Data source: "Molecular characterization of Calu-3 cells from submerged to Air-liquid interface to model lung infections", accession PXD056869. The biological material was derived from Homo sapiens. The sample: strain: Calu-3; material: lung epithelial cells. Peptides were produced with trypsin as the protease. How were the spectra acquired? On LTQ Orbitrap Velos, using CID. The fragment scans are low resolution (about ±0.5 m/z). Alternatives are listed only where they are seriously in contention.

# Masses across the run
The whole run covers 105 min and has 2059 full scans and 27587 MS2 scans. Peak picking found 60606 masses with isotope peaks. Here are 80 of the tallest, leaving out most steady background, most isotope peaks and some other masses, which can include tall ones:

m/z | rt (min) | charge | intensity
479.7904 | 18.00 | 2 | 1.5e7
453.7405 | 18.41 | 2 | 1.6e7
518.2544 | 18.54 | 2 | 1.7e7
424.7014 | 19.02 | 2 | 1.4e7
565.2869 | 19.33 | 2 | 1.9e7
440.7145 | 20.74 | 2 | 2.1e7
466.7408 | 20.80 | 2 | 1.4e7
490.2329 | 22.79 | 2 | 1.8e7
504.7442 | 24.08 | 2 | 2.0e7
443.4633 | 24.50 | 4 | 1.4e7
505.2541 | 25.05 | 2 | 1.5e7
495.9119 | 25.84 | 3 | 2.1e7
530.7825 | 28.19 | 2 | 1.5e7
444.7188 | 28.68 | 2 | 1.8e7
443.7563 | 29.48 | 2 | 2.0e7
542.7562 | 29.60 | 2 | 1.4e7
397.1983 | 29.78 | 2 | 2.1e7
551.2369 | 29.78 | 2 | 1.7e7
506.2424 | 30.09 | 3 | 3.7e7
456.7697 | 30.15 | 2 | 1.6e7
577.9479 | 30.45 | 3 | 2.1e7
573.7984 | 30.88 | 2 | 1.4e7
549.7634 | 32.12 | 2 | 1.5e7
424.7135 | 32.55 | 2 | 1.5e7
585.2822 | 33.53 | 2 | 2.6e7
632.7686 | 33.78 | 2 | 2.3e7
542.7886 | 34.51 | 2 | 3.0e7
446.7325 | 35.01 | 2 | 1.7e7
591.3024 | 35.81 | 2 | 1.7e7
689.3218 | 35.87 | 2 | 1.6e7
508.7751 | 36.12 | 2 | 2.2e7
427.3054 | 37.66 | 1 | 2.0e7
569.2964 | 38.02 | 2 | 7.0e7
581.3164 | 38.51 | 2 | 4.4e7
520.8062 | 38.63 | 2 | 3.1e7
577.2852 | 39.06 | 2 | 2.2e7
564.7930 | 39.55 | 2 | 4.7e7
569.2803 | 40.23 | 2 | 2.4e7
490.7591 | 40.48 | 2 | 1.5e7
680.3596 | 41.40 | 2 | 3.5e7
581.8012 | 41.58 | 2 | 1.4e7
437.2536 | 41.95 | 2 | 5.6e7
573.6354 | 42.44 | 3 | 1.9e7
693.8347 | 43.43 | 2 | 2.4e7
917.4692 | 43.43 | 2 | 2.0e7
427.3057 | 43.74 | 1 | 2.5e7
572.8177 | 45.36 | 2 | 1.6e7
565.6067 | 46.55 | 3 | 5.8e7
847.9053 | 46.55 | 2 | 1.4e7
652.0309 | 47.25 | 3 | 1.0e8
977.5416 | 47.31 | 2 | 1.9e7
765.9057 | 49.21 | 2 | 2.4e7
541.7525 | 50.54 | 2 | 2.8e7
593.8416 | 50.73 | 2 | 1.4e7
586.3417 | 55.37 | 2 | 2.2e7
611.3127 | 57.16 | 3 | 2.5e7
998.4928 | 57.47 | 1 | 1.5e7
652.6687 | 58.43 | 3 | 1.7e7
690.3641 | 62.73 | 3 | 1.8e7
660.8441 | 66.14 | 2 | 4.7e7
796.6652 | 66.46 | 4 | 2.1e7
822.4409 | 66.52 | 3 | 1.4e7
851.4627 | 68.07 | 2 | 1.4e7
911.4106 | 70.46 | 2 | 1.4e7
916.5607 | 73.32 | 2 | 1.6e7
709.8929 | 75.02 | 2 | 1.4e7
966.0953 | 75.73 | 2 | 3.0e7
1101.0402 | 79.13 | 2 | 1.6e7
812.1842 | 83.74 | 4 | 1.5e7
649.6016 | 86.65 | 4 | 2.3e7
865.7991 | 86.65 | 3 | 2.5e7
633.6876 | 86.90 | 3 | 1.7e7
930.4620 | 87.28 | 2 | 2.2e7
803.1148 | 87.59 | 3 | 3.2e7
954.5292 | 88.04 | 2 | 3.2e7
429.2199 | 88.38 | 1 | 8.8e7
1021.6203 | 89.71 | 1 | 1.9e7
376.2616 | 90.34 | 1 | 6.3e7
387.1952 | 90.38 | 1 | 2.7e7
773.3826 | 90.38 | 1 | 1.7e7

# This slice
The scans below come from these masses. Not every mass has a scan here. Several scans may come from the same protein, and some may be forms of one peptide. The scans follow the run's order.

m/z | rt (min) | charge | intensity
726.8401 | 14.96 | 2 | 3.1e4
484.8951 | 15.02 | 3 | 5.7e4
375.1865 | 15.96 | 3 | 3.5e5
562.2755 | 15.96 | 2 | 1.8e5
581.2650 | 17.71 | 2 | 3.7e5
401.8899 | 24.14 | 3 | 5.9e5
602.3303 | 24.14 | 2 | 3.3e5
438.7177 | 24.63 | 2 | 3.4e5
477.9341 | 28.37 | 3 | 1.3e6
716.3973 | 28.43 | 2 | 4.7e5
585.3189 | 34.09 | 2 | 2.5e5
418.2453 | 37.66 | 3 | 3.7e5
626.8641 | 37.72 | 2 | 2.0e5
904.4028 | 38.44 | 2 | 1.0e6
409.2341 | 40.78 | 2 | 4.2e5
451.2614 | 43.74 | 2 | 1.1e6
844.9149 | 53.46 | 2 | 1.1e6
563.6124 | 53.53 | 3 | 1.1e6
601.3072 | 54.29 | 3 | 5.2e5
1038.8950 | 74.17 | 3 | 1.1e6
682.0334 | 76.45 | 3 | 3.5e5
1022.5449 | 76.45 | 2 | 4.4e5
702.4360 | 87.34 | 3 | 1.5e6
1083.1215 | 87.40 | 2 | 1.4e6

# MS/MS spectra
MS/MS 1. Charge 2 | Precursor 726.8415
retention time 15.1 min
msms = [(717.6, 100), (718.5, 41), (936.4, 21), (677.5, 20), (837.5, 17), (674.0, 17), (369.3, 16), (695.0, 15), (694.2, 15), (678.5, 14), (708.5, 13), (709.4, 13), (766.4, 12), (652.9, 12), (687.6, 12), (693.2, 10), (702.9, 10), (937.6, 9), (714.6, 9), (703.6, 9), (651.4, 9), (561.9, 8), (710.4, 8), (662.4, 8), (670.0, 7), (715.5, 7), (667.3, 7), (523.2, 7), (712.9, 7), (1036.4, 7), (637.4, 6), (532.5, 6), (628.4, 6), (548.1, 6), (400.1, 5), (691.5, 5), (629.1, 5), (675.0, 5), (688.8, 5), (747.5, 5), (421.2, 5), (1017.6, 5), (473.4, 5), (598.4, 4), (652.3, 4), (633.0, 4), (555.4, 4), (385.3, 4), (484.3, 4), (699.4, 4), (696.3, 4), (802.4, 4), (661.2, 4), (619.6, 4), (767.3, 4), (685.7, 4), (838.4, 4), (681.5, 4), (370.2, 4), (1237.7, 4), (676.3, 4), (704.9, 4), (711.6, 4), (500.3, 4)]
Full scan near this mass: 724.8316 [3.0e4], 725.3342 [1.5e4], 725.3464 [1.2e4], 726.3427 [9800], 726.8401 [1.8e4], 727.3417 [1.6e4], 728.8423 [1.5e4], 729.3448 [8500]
Candidate peptides: {"TNDSVVADKSC[+57.0215]EK": "99%"}
Source protein: Proteasome subunit beta type-10 (PSMB10, P40306)
Fragment annotation:
500.3  b5-NH3
523.2  y4
561.9  y10²⁺
598.4  b6-H2O
651.4  y5
652.3  y5 iso1
717.6  parent-H2O²⁺
766.4  y6
767.3  y6 iso1
802.4  b8
837.5  y7
838.4  y7 iso1
936.4  y8
937.6  y8 iso1
1237.7  y11

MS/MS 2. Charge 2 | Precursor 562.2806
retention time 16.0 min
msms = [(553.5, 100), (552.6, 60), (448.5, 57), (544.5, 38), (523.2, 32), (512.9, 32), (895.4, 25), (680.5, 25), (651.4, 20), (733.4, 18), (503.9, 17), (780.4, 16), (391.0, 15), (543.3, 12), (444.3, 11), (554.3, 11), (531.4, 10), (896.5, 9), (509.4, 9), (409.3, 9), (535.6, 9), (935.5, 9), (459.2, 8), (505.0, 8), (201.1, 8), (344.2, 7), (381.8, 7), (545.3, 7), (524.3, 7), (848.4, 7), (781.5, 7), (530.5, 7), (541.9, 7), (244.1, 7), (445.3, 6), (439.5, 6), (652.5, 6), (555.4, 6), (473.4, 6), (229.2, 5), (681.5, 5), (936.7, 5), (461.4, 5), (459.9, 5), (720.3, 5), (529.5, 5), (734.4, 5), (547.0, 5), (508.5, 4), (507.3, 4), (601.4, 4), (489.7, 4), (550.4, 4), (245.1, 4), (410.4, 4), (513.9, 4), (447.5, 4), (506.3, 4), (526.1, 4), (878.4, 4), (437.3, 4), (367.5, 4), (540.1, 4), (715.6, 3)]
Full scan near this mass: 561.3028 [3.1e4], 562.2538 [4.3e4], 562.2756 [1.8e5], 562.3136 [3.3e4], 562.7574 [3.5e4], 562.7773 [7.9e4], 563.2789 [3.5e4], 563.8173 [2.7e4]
Candidate peptides: {"VEDEKNSFR": "90%"}
Source protein: Myosin-9 (MYH9, P35579)
Fragment annotation:
201.1  a2
229.2  b2
344.2  b3
391.0  y6²⁺
409.3  y3
448.5  y7²⁺
503.9  y8-H2O²⁺
506.3  y4-NH3
512.9  y8²⁺
523.2  y4
524.3  y4 iso1
553.5  parent-H2O²⁺
601.4  b5
651.4  y5
652.5  y5 iso1
780.4  y6
781.5  y6 iso1
878.4  y7-NH3
895.4  y7
896.5  y7 iso1

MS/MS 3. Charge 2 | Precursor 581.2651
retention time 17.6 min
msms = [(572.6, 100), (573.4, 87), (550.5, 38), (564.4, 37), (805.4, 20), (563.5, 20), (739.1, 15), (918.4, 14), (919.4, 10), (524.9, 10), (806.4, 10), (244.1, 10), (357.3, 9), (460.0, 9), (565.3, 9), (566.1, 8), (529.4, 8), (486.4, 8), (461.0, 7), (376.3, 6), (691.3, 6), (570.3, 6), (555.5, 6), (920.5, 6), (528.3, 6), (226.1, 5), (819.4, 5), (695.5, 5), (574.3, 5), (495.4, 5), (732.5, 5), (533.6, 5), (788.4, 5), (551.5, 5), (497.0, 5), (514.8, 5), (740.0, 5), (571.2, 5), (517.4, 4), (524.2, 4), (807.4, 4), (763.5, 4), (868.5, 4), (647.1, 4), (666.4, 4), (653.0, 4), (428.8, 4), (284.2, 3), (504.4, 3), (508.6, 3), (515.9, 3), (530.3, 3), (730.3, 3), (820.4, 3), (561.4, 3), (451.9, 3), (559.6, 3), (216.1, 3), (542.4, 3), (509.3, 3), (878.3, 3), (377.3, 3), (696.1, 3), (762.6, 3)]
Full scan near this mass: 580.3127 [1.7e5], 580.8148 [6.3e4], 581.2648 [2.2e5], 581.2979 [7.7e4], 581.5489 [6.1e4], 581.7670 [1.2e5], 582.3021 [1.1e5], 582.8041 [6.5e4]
Candidate peptides: {"NEINYEDHK": "99%"}
Source protein: Complement factor B (CFB, P00751)
Fragment annotation:
216.1  a2
226.1  b2-H2O
244.1  b2
284.2  y2
357.3  b3
460.0  y7²⁺
528.3  y4
572.6  parent-H2O²⁺
691.3  y5
788.4  y6-NH3
805.4  y6
806.4  y6 iso1
878.3  b7
918.4  y7
919.4  y7 iso1

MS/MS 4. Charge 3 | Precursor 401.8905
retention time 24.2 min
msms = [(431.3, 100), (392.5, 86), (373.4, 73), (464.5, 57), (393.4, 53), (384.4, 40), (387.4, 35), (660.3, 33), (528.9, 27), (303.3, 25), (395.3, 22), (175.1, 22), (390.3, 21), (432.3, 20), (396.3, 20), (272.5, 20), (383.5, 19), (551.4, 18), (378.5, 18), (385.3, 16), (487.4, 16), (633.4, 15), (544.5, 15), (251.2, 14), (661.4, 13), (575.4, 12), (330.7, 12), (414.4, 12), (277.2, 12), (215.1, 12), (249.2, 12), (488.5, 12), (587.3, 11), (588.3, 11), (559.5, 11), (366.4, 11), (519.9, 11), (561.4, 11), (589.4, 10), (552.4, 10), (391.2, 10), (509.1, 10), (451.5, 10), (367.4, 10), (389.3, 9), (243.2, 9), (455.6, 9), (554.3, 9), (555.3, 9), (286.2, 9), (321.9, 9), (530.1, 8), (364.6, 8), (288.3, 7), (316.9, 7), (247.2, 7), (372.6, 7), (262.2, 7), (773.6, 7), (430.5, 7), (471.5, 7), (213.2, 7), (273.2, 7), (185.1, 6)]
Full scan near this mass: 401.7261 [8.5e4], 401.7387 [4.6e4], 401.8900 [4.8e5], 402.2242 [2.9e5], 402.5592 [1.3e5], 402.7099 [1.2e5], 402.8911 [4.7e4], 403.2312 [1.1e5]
Candidate peptides: {"FEKPSAIQQR": "99%"}
Source protein: Eukaryotic initiation factor 4A-I (EIF4A1, P60842) (or a close relative)
Fragment annotation:
175.1  y1
249.2  a2
277.2  b2
286.2  y2-NH3 or b5-H2O²⁺
303.3  y2
330.7  b6²⁺
387.4  b7²⁺
431.3  y3
432.3  y3 iso1
451.5  b8²⁺
464.5  y8²⁺
528.9  y9²⁺
544.5  y4
660.3  b6
661.4  b6 iso1
773.6  b7

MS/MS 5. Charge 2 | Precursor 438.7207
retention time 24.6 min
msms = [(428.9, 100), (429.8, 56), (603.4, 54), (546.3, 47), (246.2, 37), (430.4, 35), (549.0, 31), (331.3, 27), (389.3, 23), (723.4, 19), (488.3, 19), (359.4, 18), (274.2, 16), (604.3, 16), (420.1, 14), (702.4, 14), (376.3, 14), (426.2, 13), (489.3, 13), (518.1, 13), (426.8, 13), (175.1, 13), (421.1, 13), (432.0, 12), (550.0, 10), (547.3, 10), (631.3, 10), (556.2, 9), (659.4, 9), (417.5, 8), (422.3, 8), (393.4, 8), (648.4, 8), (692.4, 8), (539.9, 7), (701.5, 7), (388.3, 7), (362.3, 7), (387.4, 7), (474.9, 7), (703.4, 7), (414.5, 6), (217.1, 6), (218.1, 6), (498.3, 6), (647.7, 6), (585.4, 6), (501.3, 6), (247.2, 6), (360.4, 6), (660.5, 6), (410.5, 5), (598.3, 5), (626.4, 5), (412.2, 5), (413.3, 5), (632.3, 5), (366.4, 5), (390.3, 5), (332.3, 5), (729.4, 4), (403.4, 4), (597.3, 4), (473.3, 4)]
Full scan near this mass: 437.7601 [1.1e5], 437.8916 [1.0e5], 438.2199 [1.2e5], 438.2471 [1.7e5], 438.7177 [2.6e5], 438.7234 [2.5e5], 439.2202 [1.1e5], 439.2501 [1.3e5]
Candidate peptides: unassigned

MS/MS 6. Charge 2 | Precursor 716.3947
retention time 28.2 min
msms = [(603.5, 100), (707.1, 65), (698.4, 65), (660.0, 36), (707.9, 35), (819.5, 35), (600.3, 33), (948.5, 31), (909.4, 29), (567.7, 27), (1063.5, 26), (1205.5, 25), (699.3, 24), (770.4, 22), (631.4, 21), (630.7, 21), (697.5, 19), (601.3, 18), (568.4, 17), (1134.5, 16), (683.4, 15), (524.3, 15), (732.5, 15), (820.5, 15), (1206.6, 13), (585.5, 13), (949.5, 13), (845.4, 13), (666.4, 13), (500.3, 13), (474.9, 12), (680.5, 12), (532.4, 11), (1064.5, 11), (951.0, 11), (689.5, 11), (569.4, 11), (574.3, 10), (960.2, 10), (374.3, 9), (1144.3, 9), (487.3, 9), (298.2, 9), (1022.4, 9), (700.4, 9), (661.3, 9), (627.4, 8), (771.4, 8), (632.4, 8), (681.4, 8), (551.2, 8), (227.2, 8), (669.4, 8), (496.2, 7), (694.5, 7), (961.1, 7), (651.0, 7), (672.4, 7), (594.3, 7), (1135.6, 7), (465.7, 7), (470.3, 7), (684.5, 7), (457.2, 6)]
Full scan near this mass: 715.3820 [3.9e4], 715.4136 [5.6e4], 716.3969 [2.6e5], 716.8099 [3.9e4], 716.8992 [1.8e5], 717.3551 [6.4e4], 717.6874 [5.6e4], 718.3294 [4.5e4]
Candidate peptides: {"ILAADESTGSIAKR": "99%"}
Source protein: Fructose-bisphosphate aldolase A (ALDOA, P04075)
Fragment annotation:
227.2  b2
298.2  b3
374.3  y3
465.7  y9-H2O²⁺
470.3  y4-NH3
474.9  y9²⁺
487.3  y4
532.4  y10²⁺
567.7  y11²⁺
574.3  y5
594.3  y12-H2O²⁺
603.5  y12²⁺
631.4  y6
632.4  y6 iso1
651.0  y13-H2O²⁺
660.0  y13²⁺
672.4  a7
707.1  parent-H2O²⁺
732.5  y7
819.5  y8
820.5  y8 iso1
948.5  y9
949.5  y9 iso1
1063.5  y10
1064.5  y10 iso1
1134.5  y11
1135.6  y11 iso1
1205.5  y12
1206.6  y12 iso1

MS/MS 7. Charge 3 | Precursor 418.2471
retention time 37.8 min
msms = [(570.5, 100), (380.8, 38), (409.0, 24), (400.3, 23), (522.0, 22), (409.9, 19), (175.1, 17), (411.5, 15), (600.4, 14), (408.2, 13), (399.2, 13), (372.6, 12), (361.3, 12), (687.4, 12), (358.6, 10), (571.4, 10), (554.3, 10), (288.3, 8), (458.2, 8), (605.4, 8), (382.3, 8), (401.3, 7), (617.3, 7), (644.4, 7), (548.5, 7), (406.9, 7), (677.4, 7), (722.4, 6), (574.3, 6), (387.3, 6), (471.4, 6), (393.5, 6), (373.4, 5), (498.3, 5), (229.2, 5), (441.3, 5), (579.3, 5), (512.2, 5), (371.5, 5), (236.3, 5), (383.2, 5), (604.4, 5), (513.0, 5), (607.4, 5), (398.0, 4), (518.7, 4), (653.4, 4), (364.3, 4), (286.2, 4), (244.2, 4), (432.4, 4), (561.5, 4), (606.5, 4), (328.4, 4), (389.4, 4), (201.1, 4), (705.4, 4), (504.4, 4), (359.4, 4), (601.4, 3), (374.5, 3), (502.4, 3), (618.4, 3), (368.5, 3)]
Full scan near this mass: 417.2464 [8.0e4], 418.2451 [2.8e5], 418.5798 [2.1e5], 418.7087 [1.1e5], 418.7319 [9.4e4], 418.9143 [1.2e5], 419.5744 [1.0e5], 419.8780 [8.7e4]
Candidate peptides: {"LPDDLVEVKPK": "99%"}
Source protein: Plastin-1 (PLS1, Q14651)
Fragment annotation:
244.2  y2
380.8  y10³⁺
471.4  y4
522.0  y9²⁺
554.3  b5
570.5  y10²⁺
600.4  y5
601.4  y5 iso1
653.4  b6

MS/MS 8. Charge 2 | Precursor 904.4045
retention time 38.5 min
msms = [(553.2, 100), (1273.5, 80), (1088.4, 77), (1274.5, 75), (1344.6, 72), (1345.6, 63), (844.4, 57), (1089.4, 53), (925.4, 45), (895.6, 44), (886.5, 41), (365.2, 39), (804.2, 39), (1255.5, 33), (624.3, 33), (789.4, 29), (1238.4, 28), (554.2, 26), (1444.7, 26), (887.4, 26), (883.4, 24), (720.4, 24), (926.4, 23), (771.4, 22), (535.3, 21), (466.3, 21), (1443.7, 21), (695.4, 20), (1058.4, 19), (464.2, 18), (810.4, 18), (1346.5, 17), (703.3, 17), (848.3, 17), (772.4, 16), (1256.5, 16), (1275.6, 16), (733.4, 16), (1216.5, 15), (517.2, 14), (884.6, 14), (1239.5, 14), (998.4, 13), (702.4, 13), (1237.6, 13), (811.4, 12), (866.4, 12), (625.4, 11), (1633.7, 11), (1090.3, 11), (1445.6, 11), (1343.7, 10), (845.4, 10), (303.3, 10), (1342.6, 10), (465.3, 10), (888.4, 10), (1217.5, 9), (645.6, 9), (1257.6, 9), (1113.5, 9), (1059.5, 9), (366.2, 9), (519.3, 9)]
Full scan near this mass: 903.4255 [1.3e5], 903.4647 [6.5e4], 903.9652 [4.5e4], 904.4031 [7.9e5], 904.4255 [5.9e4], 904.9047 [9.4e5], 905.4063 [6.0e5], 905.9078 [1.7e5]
Candidate peptides: {"NSYVAGQYDDAASYQR": "99%"}
Source protein: Glucose-6-phosphate 1-dehydrogenase (G6PD, P11413)
Fragment annotation:
303.3  y2
365.2  b3
366.2  b3 iso1
464.2  b4
466.3  y3
517.2  b5-H2O
535.3  b5
553.2  y4
554.2  y4 iso1
624.3  y5
625.4  y5 iso1
695.4  y6
702.4  b7-H2O
703.3  b7-NH3
720.4  b7
804.2  y14²⁺
810.4  y7
866.4  b8-NH3
883.4  b8
884.6  b8 iso1
895.6  parent-H2O²⁺
925.4  y8
926.4  y8 iso1
998.4  b9
1088.4  y9
1089.4  y9 iso1
1113.5  b10
1216.5  y10
1217.5  y10 iso1
1237.6  b12-H2O
1238.4  b12-NH3
1239.5  b12-NH3 iso1
1255.5  b12
1273.5  y11
1274.5  y11 iso1
1342.6  b13
1343.7  b13 iso1
1344.6  y12
1345.6  y12 iso1
1443.7  y13
1633.7  b15

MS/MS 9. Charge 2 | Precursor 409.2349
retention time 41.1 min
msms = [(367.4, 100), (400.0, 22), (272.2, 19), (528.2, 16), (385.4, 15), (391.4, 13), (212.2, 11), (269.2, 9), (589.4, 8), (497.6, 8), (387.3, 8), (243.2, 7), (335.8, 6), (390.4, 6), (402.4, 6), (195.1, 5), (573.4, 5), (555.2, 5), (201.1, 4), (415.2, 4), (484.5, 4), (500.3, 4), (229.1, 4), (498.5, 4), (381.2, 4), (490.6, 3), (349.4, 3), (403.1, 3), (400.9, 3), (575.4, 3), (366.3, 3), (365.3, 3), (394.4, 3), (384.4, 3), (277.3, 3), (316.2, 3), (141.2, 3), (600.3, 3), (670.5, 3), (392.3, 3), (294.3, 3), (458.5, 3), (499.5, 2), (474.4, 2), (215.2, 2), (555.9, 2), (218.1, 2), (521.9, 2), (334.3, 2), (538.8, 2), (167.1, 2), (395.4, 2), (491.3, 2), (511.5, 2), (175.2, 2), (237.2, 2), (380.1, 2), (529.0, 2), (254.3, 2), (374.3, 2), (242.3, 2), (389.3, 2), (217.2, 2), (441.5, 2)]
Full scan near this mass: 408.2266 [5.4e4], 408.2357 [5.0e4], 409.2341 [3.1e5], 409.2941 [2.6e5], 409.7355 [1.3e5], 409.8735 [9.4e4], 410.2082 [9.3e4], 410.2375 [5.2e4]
Candidate peptides: {"EGFVIPR": "95%"}
Source protein: Nicotinamide phosphoribosyltransferase (NAMPT, P43490)
Fragment annotation:
272.2  y2
316.2  b3-H2O
334.3  b3
367.4  y3-H2O
385.4  y3
484.5  y4
528.2  b5-H2O
529.0  b5-H2O iso1

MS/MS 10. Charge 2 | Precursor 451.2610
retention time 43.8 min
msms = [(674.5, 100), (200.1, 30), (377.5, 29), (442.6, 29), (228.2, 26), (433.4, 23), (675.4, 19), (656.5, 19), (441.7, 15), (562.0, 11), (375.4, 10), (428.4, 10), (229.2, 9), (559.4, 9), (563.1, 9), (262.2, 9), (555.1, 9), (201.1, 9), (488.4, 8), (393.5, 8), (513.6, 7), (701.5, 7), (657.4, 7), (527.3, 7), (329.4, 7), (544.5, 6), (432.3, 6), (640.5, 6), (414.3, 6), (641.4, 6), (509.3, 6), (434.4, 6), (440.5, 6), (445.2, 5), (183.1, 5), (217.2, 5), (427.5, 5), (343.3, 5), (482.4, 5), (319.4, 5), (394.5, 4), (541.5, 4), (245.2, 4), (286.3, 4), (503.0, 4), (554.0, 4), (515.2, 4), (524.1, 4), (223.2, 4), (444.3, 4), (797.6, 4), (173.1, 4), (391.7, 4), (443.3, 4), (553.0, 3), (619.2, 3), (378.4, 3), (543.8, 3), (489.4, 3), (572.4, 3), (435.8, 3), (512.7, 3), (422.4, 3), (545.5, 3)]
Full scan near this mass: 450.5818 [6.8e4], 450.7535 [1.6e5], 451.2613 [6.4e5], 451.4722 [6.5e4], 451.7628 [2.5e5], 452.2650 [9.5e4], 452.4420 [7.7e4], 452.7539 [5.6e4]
Candidate peptides: {"NIDALLSR": "99%"}
Source protein: RNA-binding protein Raly (RALY, Q9UKM9)
Fragment annotation:
200.1  a2
228.2  b2
245.2  y2-NH3
262.2  y2
343.3  b3
375.4  y3
414.3  b4
442.6  parent-H2O²⁺
488.4  y4
489.4  y4 iso1
509.3  b5-H2O
527.3  b5
541.5  y5-H2O
559.4  y5
640.5  b6
656.5  y6-H2O
674.5  y6
675.4  y6 iso1

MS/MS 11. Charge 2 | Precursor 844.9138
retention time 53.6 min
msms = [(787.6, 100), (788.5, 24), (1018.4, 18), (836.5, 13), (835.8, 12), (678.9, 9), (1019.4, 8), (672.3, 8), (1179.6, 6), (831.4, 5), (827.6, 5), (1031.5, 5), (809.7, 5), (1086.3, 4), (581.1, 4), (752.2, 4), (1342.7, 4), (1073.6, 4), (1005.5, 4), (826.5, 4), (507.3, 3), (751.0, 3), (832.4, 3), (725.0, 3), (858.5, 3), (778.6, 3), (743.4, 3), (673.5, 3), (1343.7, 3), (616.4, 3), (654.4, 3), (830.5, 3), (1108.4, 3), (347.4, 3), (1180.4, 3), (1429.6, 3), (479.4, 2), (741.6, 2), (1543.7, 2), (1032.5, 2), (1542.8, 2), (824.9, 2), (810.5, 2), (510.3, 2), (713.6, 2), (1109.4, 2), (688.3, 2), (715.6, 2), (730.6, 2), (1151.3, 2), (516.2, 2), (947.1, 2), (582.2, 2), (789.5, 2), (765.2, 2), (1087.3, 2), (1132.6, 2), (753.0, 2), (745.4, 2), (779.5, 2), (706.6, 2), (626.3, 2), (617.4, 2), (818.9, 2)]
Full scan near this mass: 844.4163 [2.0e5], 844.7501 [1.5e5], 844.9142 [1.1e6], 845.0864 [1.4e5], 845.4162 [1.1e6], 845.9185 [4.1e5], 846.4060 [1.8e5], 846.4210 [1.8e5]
Candidate peptides: {"DTRNELESYAYSLK": "99%"}
Source protein: Endoplasmic reticulum chaperone BiP (HSPA5, P11021)
Fragment annotation:
347.4  y3
510.3  y4
616.4  b5
787.6  y13²⁺
830.5  a7
831.4  y7
832.4  y7 iso1
835.8  parent-H2O²⁺
858.5  b7
1073.6  y9
1108.4  b9
1109.4  b9 iso1
1179.6  b10
1180.4  b10 iso1
1342.7  b11
1343.7  b11 iso1
1429.6  b12
1542.8  b13
1543.7  b13 iso1

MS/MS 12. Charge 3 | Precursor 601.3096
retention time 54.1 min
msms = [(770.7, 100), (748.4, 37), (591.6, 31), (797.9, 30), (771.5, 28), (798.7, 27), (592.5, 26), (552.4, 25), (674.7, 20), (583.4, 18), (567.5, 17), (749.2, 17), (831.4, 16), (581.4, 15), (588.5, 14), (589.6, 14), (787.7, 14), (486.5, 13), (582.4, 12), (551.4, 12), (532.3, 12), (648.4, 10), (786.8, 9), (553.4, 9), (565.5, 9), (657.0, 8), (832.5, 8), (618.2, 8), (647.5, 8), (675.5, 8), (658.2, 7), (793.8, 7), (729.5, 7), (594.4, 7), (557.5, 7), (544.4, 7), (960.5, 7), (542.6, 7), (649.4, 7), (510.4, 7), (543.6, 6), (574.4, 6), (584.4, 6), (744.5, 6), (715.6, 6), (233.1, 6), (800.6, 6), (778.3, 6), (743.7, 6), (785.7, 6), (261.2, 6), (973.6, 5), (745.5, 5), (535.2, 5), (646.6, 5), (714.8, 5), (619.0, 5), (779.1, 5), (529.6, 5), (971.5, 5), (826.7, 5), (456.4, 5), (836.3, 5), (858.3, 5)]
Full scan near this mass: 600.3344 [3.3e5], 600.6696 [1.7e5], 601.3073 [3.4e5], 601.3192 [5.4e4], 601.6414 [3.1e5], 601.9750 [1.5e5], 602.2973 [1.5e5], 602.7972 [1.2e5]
Relative to scan 11, this peptide measures about 113.09 Da heavier. The peaks in common include that scan's y4, y7 and y13²⁺. Shifted by that mass: that scan's b5 to 729.5 (b6 here), b7 to 971.5 (b8 here).
Candidate peptides: {"IDTRNELESYAYSLK": "99%"}
Source protein: Endoplasmic reticulum chaperone BiP (HSPA5, P11021)
Fragment annotation:
486.5  b8²⁺ or b4
510.4  y4
581.4  y5
583.4  b5-NH3
584.4  b5-NH3 iso1
729.5  b6
744.5  y6
787.7  y13²⁺
831.4  y7
832.5  y7 iso1
960.5  y8
971.5  b8

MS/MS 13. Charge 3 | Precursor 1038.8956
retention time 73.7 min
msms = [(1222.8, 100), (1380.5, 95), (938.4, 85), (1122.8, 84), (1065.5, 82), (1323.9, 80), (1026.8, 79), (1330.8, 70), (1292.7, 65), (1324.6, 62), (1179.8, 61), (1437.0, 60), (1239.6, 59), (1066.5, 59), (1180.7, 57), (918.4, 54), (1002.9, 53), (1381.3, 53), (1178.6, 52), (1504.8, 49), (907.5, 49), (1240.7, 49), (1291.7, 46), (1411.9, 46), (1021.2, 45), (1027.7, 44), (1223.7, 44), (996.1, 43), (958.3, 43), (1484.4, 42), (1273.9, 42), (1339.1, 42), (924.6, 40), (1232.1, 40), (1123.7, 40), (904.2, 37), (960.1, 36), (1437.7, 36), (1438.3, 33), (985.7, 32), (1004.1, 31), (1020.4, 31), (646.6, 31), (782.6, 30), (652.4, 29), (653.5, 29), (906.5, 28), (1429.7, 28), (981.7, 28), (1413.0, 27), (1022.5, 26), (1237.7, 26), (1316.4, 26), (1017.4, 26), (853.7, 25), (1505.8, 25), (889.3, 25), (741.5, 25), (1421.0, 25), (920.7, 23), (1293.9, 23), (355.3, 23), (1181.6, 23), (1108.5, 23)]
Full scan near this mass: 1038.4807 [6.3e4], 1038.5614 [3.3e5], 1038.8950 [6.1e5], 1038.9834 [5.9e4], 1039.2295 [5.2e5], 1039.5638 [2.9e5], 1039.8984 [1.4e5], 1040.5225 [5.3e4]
Candidate peptides: {"QLLLTADDRVNPC[+57.0215]IGGVILFHETLYQK as its M+1 isotope": "50%", "QLLLTADDRVN[+0.9840]PC[+57.0215]IGGVILFHETLYQK": "20%", "Q[+0.9840]LLLTADDRVNPC[+57.0215]IGGVILFHETLYQK": "15%"}
Source protein: Fructose-bisphosphate aldolase A (ALDOA, P04075)
Fragment annotation (top candidate):
355.3  b3
652.4  y5
853.7  b16-H2O²⁺ or b16-NH3²⁺
889.3  y15²⁺
918.4  y7
920.7  y24³⁺
938.4  y16²⁺
958.3  y25³⁺
996.1  y26³⁺
1065.5  y8
1066.5  y8 iso1
1108.5  b10-NH3
1122.8  y19²⁺
1178.6  y9
1232.1  b22²⁺
1237.7  y21²⁺
1239.6  b11
1240.7  b11 iso1
1291.7  y10
1323.9  y23²⁺
1339.1  b24²⁺
1380.5  y24²⁺
1429.7  y12-H2O
1437.0  y25²⁺
1484.4  b26²⁺
1504.8  y13
1505.8  y13 iso1

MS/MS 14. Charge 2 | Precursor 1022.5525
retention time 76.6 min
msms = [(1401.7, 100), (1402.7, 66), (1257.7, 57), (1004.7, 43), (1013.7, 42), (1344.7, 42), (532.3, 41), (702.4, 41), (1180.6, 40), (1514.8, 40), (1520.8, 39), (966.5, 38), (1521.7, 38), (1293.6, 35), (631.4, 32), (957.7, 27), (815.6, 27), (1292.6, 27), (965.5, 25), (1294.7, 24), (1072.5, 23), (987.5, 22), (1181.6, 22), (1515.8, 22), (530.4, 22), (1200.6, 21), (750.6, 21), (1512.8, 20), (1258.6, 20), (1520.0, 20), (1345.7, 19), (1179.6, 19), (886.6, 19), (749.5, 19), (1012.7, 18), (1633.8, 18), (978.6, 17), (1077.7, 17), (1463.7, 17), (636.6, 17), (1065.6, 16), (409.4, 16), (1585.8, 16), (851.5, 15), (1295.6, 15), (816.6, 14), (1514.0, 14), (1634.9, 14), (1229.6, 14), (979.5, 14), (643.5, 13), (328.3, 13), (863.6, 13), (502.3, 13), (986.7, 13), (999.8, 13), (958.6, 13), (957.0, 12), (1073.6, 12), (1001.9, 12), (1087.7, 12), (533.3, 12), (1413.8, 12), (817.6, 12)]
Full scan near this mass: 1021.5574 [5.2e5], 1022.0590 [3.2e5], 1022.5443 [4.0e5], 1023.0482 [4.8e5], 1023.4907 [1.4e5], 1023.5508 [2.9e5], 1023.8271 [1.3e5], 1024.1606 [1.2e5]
Candidate peptides: {"LPFTALGSGQDAALAVLEDR": "99%"}
Source protein: Proteasome subunit beta type-10 (PSMB10, P40306)
Fragment annotation:
502.3  a5
530.4  b5
532.3  y4
533.3  y4 iso1
631.4  y5
643.5  b6
702.4  y6
815.6  y7
816.6  y7 iso1
886.6  y8
957.7  y9
958.6  y9 iso1
966.5  y19²⁺
1013.7  parent-H2O²⁺
1072.5  y10
1073.6  y10 iso1
1087.7  b11
1200.6  y11
1229.6  b13
1257.7  y12
1258.6  y12 iso1
1344.7  y13
1345.7  y13 iso1
1401.7  y14
1402.7  y14 iso1
1413.8  b15
1512.8  b16
1514.0  b16 iso1
1514.8  y15
1515.8  y15 iso1
1585.8  y16

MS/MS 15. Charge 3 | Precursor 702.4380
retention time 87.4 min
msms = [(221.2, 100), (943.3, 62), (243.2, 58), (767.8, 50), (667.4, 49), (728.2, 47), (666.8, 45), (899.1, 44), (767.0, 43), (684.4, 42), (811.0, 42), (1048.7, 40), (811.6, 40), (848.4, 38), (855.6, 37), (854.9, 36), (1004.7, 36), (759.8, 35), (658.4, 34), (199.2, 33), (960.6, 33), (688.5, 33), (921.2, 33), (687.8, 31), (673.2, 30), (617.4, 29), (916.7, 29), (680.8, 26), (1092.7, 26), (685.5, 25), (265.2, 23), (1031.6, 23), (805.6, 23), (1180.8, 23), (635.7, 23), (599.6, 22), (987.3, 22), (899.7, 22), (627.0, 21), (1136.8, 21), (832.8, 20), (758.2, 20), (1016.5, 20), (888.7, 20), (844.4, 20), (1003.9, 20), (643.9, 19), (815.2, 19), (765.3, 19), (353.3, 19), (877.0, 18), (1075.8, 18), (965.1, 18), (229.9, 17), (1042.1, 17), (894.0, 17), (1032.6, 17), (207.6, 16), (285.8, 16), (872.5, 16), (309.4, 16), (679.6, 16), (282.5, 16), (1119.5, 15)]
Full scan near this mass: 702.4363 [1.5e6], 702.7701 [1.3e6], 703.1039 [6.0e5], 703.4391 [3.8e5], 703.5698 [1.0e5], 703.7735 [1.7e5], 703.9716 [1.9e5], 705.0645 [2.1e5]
Candidate peptides: {"LGLLLAALASLLLPESAAAGLK": "90%"}
Source protein: Tyrosine-protein kinase receptor TYRO3 (TYRO3, Q06418)
Fragment annotation:
309.4  y7²⁺
617.4  y7
635.7  y13²⁺
680.8  b14²⁺
815.2  b17-H2O²⁺
854.9  y18²⁺

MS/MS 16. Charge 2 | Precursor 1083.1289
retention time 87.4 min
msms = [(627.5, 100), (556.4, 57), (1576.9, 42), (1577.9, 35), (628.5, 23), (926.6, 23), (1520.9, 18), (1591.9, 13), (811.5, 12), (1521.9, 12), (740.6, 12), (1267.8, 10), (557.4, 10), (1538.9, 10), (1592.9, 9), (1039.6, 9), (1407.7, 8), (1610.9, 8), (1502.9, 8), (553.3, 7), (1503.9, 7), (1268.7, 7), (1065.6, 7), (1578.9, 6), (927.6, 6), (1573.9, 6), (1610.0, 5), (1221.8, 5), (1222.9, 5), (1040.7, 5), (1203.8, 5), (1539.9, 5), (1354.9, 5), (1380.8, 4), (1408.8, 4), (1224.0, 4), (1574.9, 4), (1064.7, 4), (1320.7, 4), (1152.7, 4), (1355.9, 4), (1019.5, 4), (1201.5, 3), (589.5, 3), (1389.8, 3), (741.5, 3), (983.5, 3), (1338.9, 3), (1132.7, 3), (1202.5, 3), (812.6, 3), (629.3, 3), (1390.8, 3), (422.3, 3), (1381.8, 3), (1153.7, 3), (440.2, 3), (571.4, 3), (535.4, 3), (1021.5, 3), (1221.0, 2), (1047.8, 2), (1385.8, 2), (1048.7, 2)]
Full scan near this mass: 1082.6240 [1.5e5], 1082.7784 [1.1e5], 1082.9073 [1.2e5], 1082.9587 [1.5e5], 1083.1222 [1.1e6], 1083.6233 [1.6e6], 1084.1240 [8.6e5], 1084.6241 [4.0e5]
Candidate peptides: {"SISTSLPVLDLIDAIAPNAVR": "90%"}
Source protein: Plastin-1 (PLS1, Q14651)
Fragment annotation:
556.4  y5
557.4  y5 iso1
571.4  b6-H2O
589.5  b6
627.5  y6
628.5  y6 iso1
740.6  y7 or y14²⁺
811.5  y8
812.6  y8 iso1
926.6  y9
927.6  y9 iso1
1039.6  y10
1040.7  y10 iso1
1152.7  y11
1153.7  y11 iso1
1221.8  b12-H2O
1222.9  b12-H2O iso1
1267.8  y12
1268.7  y12 iso1
1354.9  b13
1355.9  b13 iso1
1380.8  y13
1381.8  y13 iso1
1407.7  b14-H2O
1408.8  b14-H2O iso1
1520.9  b15-H2O
1521.9  b15-H2O iso1
1538.9  b15
1539.9  b15 iso1
1576.9  y15
1577.9  y15 iso1
1591.9  b16-H2O
1592.9  b16-H2O iso1
1610.0  b16

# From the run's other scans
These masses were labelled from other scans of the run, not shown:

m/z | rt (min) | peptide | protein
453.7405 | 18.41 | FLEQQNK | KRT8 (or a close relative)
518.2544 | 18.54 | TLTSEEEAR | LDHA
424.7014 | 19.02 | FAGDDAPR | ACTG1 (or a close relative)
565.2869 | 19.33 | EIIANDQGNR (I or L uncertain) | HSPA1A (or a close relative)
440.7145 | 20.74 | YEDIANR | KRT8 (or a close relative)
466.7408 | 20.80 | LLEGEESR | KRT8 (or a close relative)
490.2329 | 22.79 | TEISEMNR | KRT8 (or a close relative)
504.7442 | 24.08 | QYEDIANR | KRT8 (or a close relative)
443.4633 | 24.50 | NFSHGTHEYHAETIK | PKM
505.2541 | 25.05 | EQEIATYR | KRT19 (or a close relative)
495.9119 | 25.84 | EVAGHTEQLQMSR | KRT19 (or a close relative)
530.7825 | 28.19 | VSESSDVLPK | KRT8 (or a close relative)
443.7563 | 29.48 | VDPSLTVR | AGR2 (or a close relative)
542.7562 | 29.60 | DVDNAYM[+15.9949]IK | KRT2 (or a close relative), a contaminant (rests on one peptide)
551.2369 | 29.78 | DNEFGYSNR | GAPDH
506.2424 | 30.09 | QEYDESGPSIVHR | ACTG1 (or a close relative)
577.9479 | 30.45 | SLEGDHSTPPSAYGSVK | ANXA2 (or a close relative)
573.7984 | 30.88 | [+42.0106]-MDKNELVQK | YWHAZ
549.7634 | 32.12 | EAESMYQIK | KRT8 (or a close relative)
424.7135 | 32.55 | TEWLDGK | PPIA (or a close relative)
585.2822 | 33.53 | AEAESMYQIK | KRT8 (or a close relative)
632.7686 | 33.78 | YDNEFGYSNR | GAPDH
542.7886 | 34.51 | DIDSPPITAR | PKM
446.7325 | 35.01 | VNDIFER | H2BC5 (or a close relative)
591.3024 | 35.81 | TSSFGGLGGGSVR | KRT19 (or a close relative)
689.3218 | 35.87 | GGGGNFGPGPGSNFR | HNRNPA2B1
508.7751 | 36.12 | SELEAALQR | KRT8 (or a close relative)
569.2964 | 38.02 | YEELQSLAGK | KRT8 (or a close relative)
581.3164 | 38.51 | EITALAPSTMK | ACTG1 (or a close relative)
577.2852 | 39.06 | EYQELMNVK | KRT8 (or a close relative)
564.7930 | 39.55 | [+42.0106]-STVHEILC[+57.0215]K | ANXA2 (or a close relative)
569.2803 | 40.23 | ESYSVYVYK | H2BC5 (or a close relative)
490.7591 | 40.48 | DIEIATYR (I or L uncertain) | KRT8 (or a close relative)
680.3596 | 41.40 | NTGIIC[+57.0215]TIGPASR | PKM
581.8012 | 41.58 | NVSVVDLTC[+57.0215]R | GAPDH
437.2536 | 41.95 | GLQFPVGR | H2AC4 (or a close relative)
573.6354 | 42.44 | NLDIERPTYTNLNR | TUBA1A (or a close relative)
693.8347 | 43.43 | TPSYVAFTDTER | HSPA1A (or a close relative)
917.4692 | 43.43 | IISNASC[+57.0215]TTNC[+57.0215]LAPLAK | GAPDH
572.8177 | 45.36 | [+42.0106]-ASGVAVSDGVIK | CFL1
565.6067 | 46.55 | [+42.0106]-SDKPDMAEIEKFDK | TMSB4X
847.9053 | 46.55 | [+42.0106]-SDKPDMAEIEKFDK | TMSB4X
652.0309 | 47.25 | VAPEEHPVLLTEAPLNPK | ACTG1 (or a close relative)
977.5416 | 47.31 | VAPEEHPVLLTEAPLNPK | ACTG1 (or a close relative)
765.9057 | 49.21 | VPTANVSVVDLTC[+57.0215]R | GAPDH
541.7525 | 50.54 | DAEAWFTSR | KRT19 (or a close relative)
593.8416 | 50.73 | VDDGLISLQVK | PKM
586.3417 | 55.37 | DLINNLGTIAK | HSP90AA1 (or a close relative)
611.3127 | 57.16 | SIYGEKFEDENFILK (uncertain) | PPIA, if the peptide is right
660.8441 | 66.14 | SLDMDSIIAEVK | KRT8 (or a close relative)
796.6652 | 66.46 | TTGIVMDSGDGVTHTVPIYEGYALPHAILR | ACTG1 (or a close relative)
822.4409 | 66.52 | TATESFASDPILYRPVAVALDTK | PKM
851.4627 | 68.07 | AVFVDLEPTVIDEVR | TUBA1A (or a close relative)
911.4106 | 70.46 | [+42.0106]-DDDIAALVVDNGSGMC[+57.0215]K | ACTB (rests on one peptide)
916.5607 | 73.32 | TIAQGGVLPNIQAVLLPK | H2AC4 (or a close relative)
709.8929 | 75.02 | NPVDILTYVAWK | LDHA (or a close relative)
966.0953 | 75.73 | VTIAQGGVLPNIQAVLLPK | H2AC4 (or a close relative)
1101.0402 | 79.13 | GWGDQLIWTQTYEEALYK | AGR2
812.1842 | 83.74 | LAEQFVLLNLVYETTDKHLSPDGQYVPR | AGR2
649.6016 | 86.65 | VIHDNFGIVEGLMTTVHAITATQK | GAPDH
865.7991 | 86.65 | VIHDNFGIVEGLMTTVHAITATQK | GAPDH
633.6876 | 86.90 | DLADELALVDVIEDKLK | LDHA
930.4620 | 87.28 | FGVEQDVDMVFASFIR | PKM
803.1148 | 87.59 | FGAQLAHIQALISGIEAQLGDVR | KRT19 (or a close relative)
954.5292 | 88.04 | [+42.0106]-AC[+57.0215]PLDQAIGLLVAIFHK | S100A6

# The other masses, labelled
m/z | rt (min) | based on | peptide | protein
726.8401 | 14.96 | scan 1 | TNDSVVADKSC[+57.0215]EK | PSMB10
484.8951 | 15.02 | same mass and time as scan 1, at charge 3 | TNDSVVADKSC[+57.0215]EK | PSMB10
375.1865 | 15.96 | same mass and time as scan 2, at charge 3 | VEDEKNSFR | MYH9
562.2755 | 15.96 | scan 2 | VEDEKNSFR | MYH9
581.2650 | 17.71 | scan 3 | NEINYEDHK | CFB
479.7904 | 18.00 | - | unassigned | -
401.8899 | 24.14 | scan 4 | FEKPSAIQQR | EIF4A1 (or a close relative)
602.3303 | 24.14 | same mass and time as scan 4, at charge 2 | FEKPSAIQQR | EIF4A1 (or a close relative)
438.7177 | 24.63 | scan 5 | unassigned | -
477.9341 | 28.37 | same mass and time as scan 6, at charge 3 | ILAADESTGSIAKR | ALDOA
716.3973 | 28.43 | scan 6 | ILAADESTGSIAKR | ALDOA
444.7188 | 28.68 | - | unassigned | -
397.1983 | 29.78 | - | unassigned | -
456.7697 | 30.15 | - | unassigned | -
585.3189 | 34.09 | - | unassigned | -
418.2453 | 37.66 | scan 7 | LPDDLVEVKPK | PLS1
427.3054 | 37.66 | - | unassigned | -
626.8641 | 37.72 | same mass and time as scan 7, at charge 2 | LPDDLVEVKPK | PLS1
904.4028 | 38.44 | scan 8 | NSYVAGQYDDAASYQR | G6PD
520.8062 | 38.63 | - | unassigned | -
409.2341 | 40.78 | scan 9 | EGFVIPR | NAMPT
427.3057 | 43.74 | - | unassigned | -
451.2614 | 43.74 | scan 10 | NIDALLSR | RALY
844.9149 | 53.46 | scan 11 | DTRNELESYAYSLK | HSPA5
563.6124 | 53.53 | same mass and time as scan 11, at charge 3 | DTRNELESYAYSLK | HSPA5
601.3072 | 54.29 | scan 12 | IDTRNELESYAYSLK | HSPA5
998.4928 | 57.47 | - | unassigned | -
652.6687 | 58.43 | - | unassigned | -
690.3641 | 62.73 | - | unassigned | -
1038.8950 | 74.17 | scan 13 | QLLLTADDRVNPC[+57.0215]IGGVILFHETLYQK as its M+1 isotope (modification uncertain) | ALDOA
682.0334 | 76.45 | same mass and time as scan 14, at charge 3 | LPFTALGSGQDAALAVLEDR | PSMB10
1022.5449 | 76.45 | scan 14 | LPFTALGSGQDAALAVLEDR | PSMB10
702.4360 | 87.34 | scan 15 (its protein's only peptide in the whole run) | LGLLLAALASLLLPESAAAGLK | TYRO3 (rests on one peptide)
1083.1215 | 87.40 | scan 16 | SISTSLPVLDLIDAIAPNAVR | PLS1
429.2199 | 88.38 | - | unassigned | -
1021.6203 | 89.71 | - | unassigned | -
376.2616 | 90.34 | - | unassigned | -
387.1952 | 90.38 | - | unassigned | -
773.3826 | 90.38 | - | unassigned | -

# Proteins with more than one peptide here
- Scans 1 and 14: 2 peptides of Proteasome subunit beta type-10 (PSMB10, P40306). These scans cover residues 60-72 and 161-180 of its 273 residues.
- Scans 6 and 13: 2 peptides of Fructose-bisphosphate aldolase A (ALDOA, P04075). These scans cover residues 30-43 and 61-87 of its 364 residues.
- Scans 7 and 16: 2 peptides of Plastin-1 (PLS1, Q14651). These scans cover residues 546-566 and 601-611 of its 629 residues.
- Scans 11 and 12: 2 peptides of Endoplasmic reticulum chaperone BiP (HSPA5, P11021). These scans cover residues 559-573 of its 654 residues.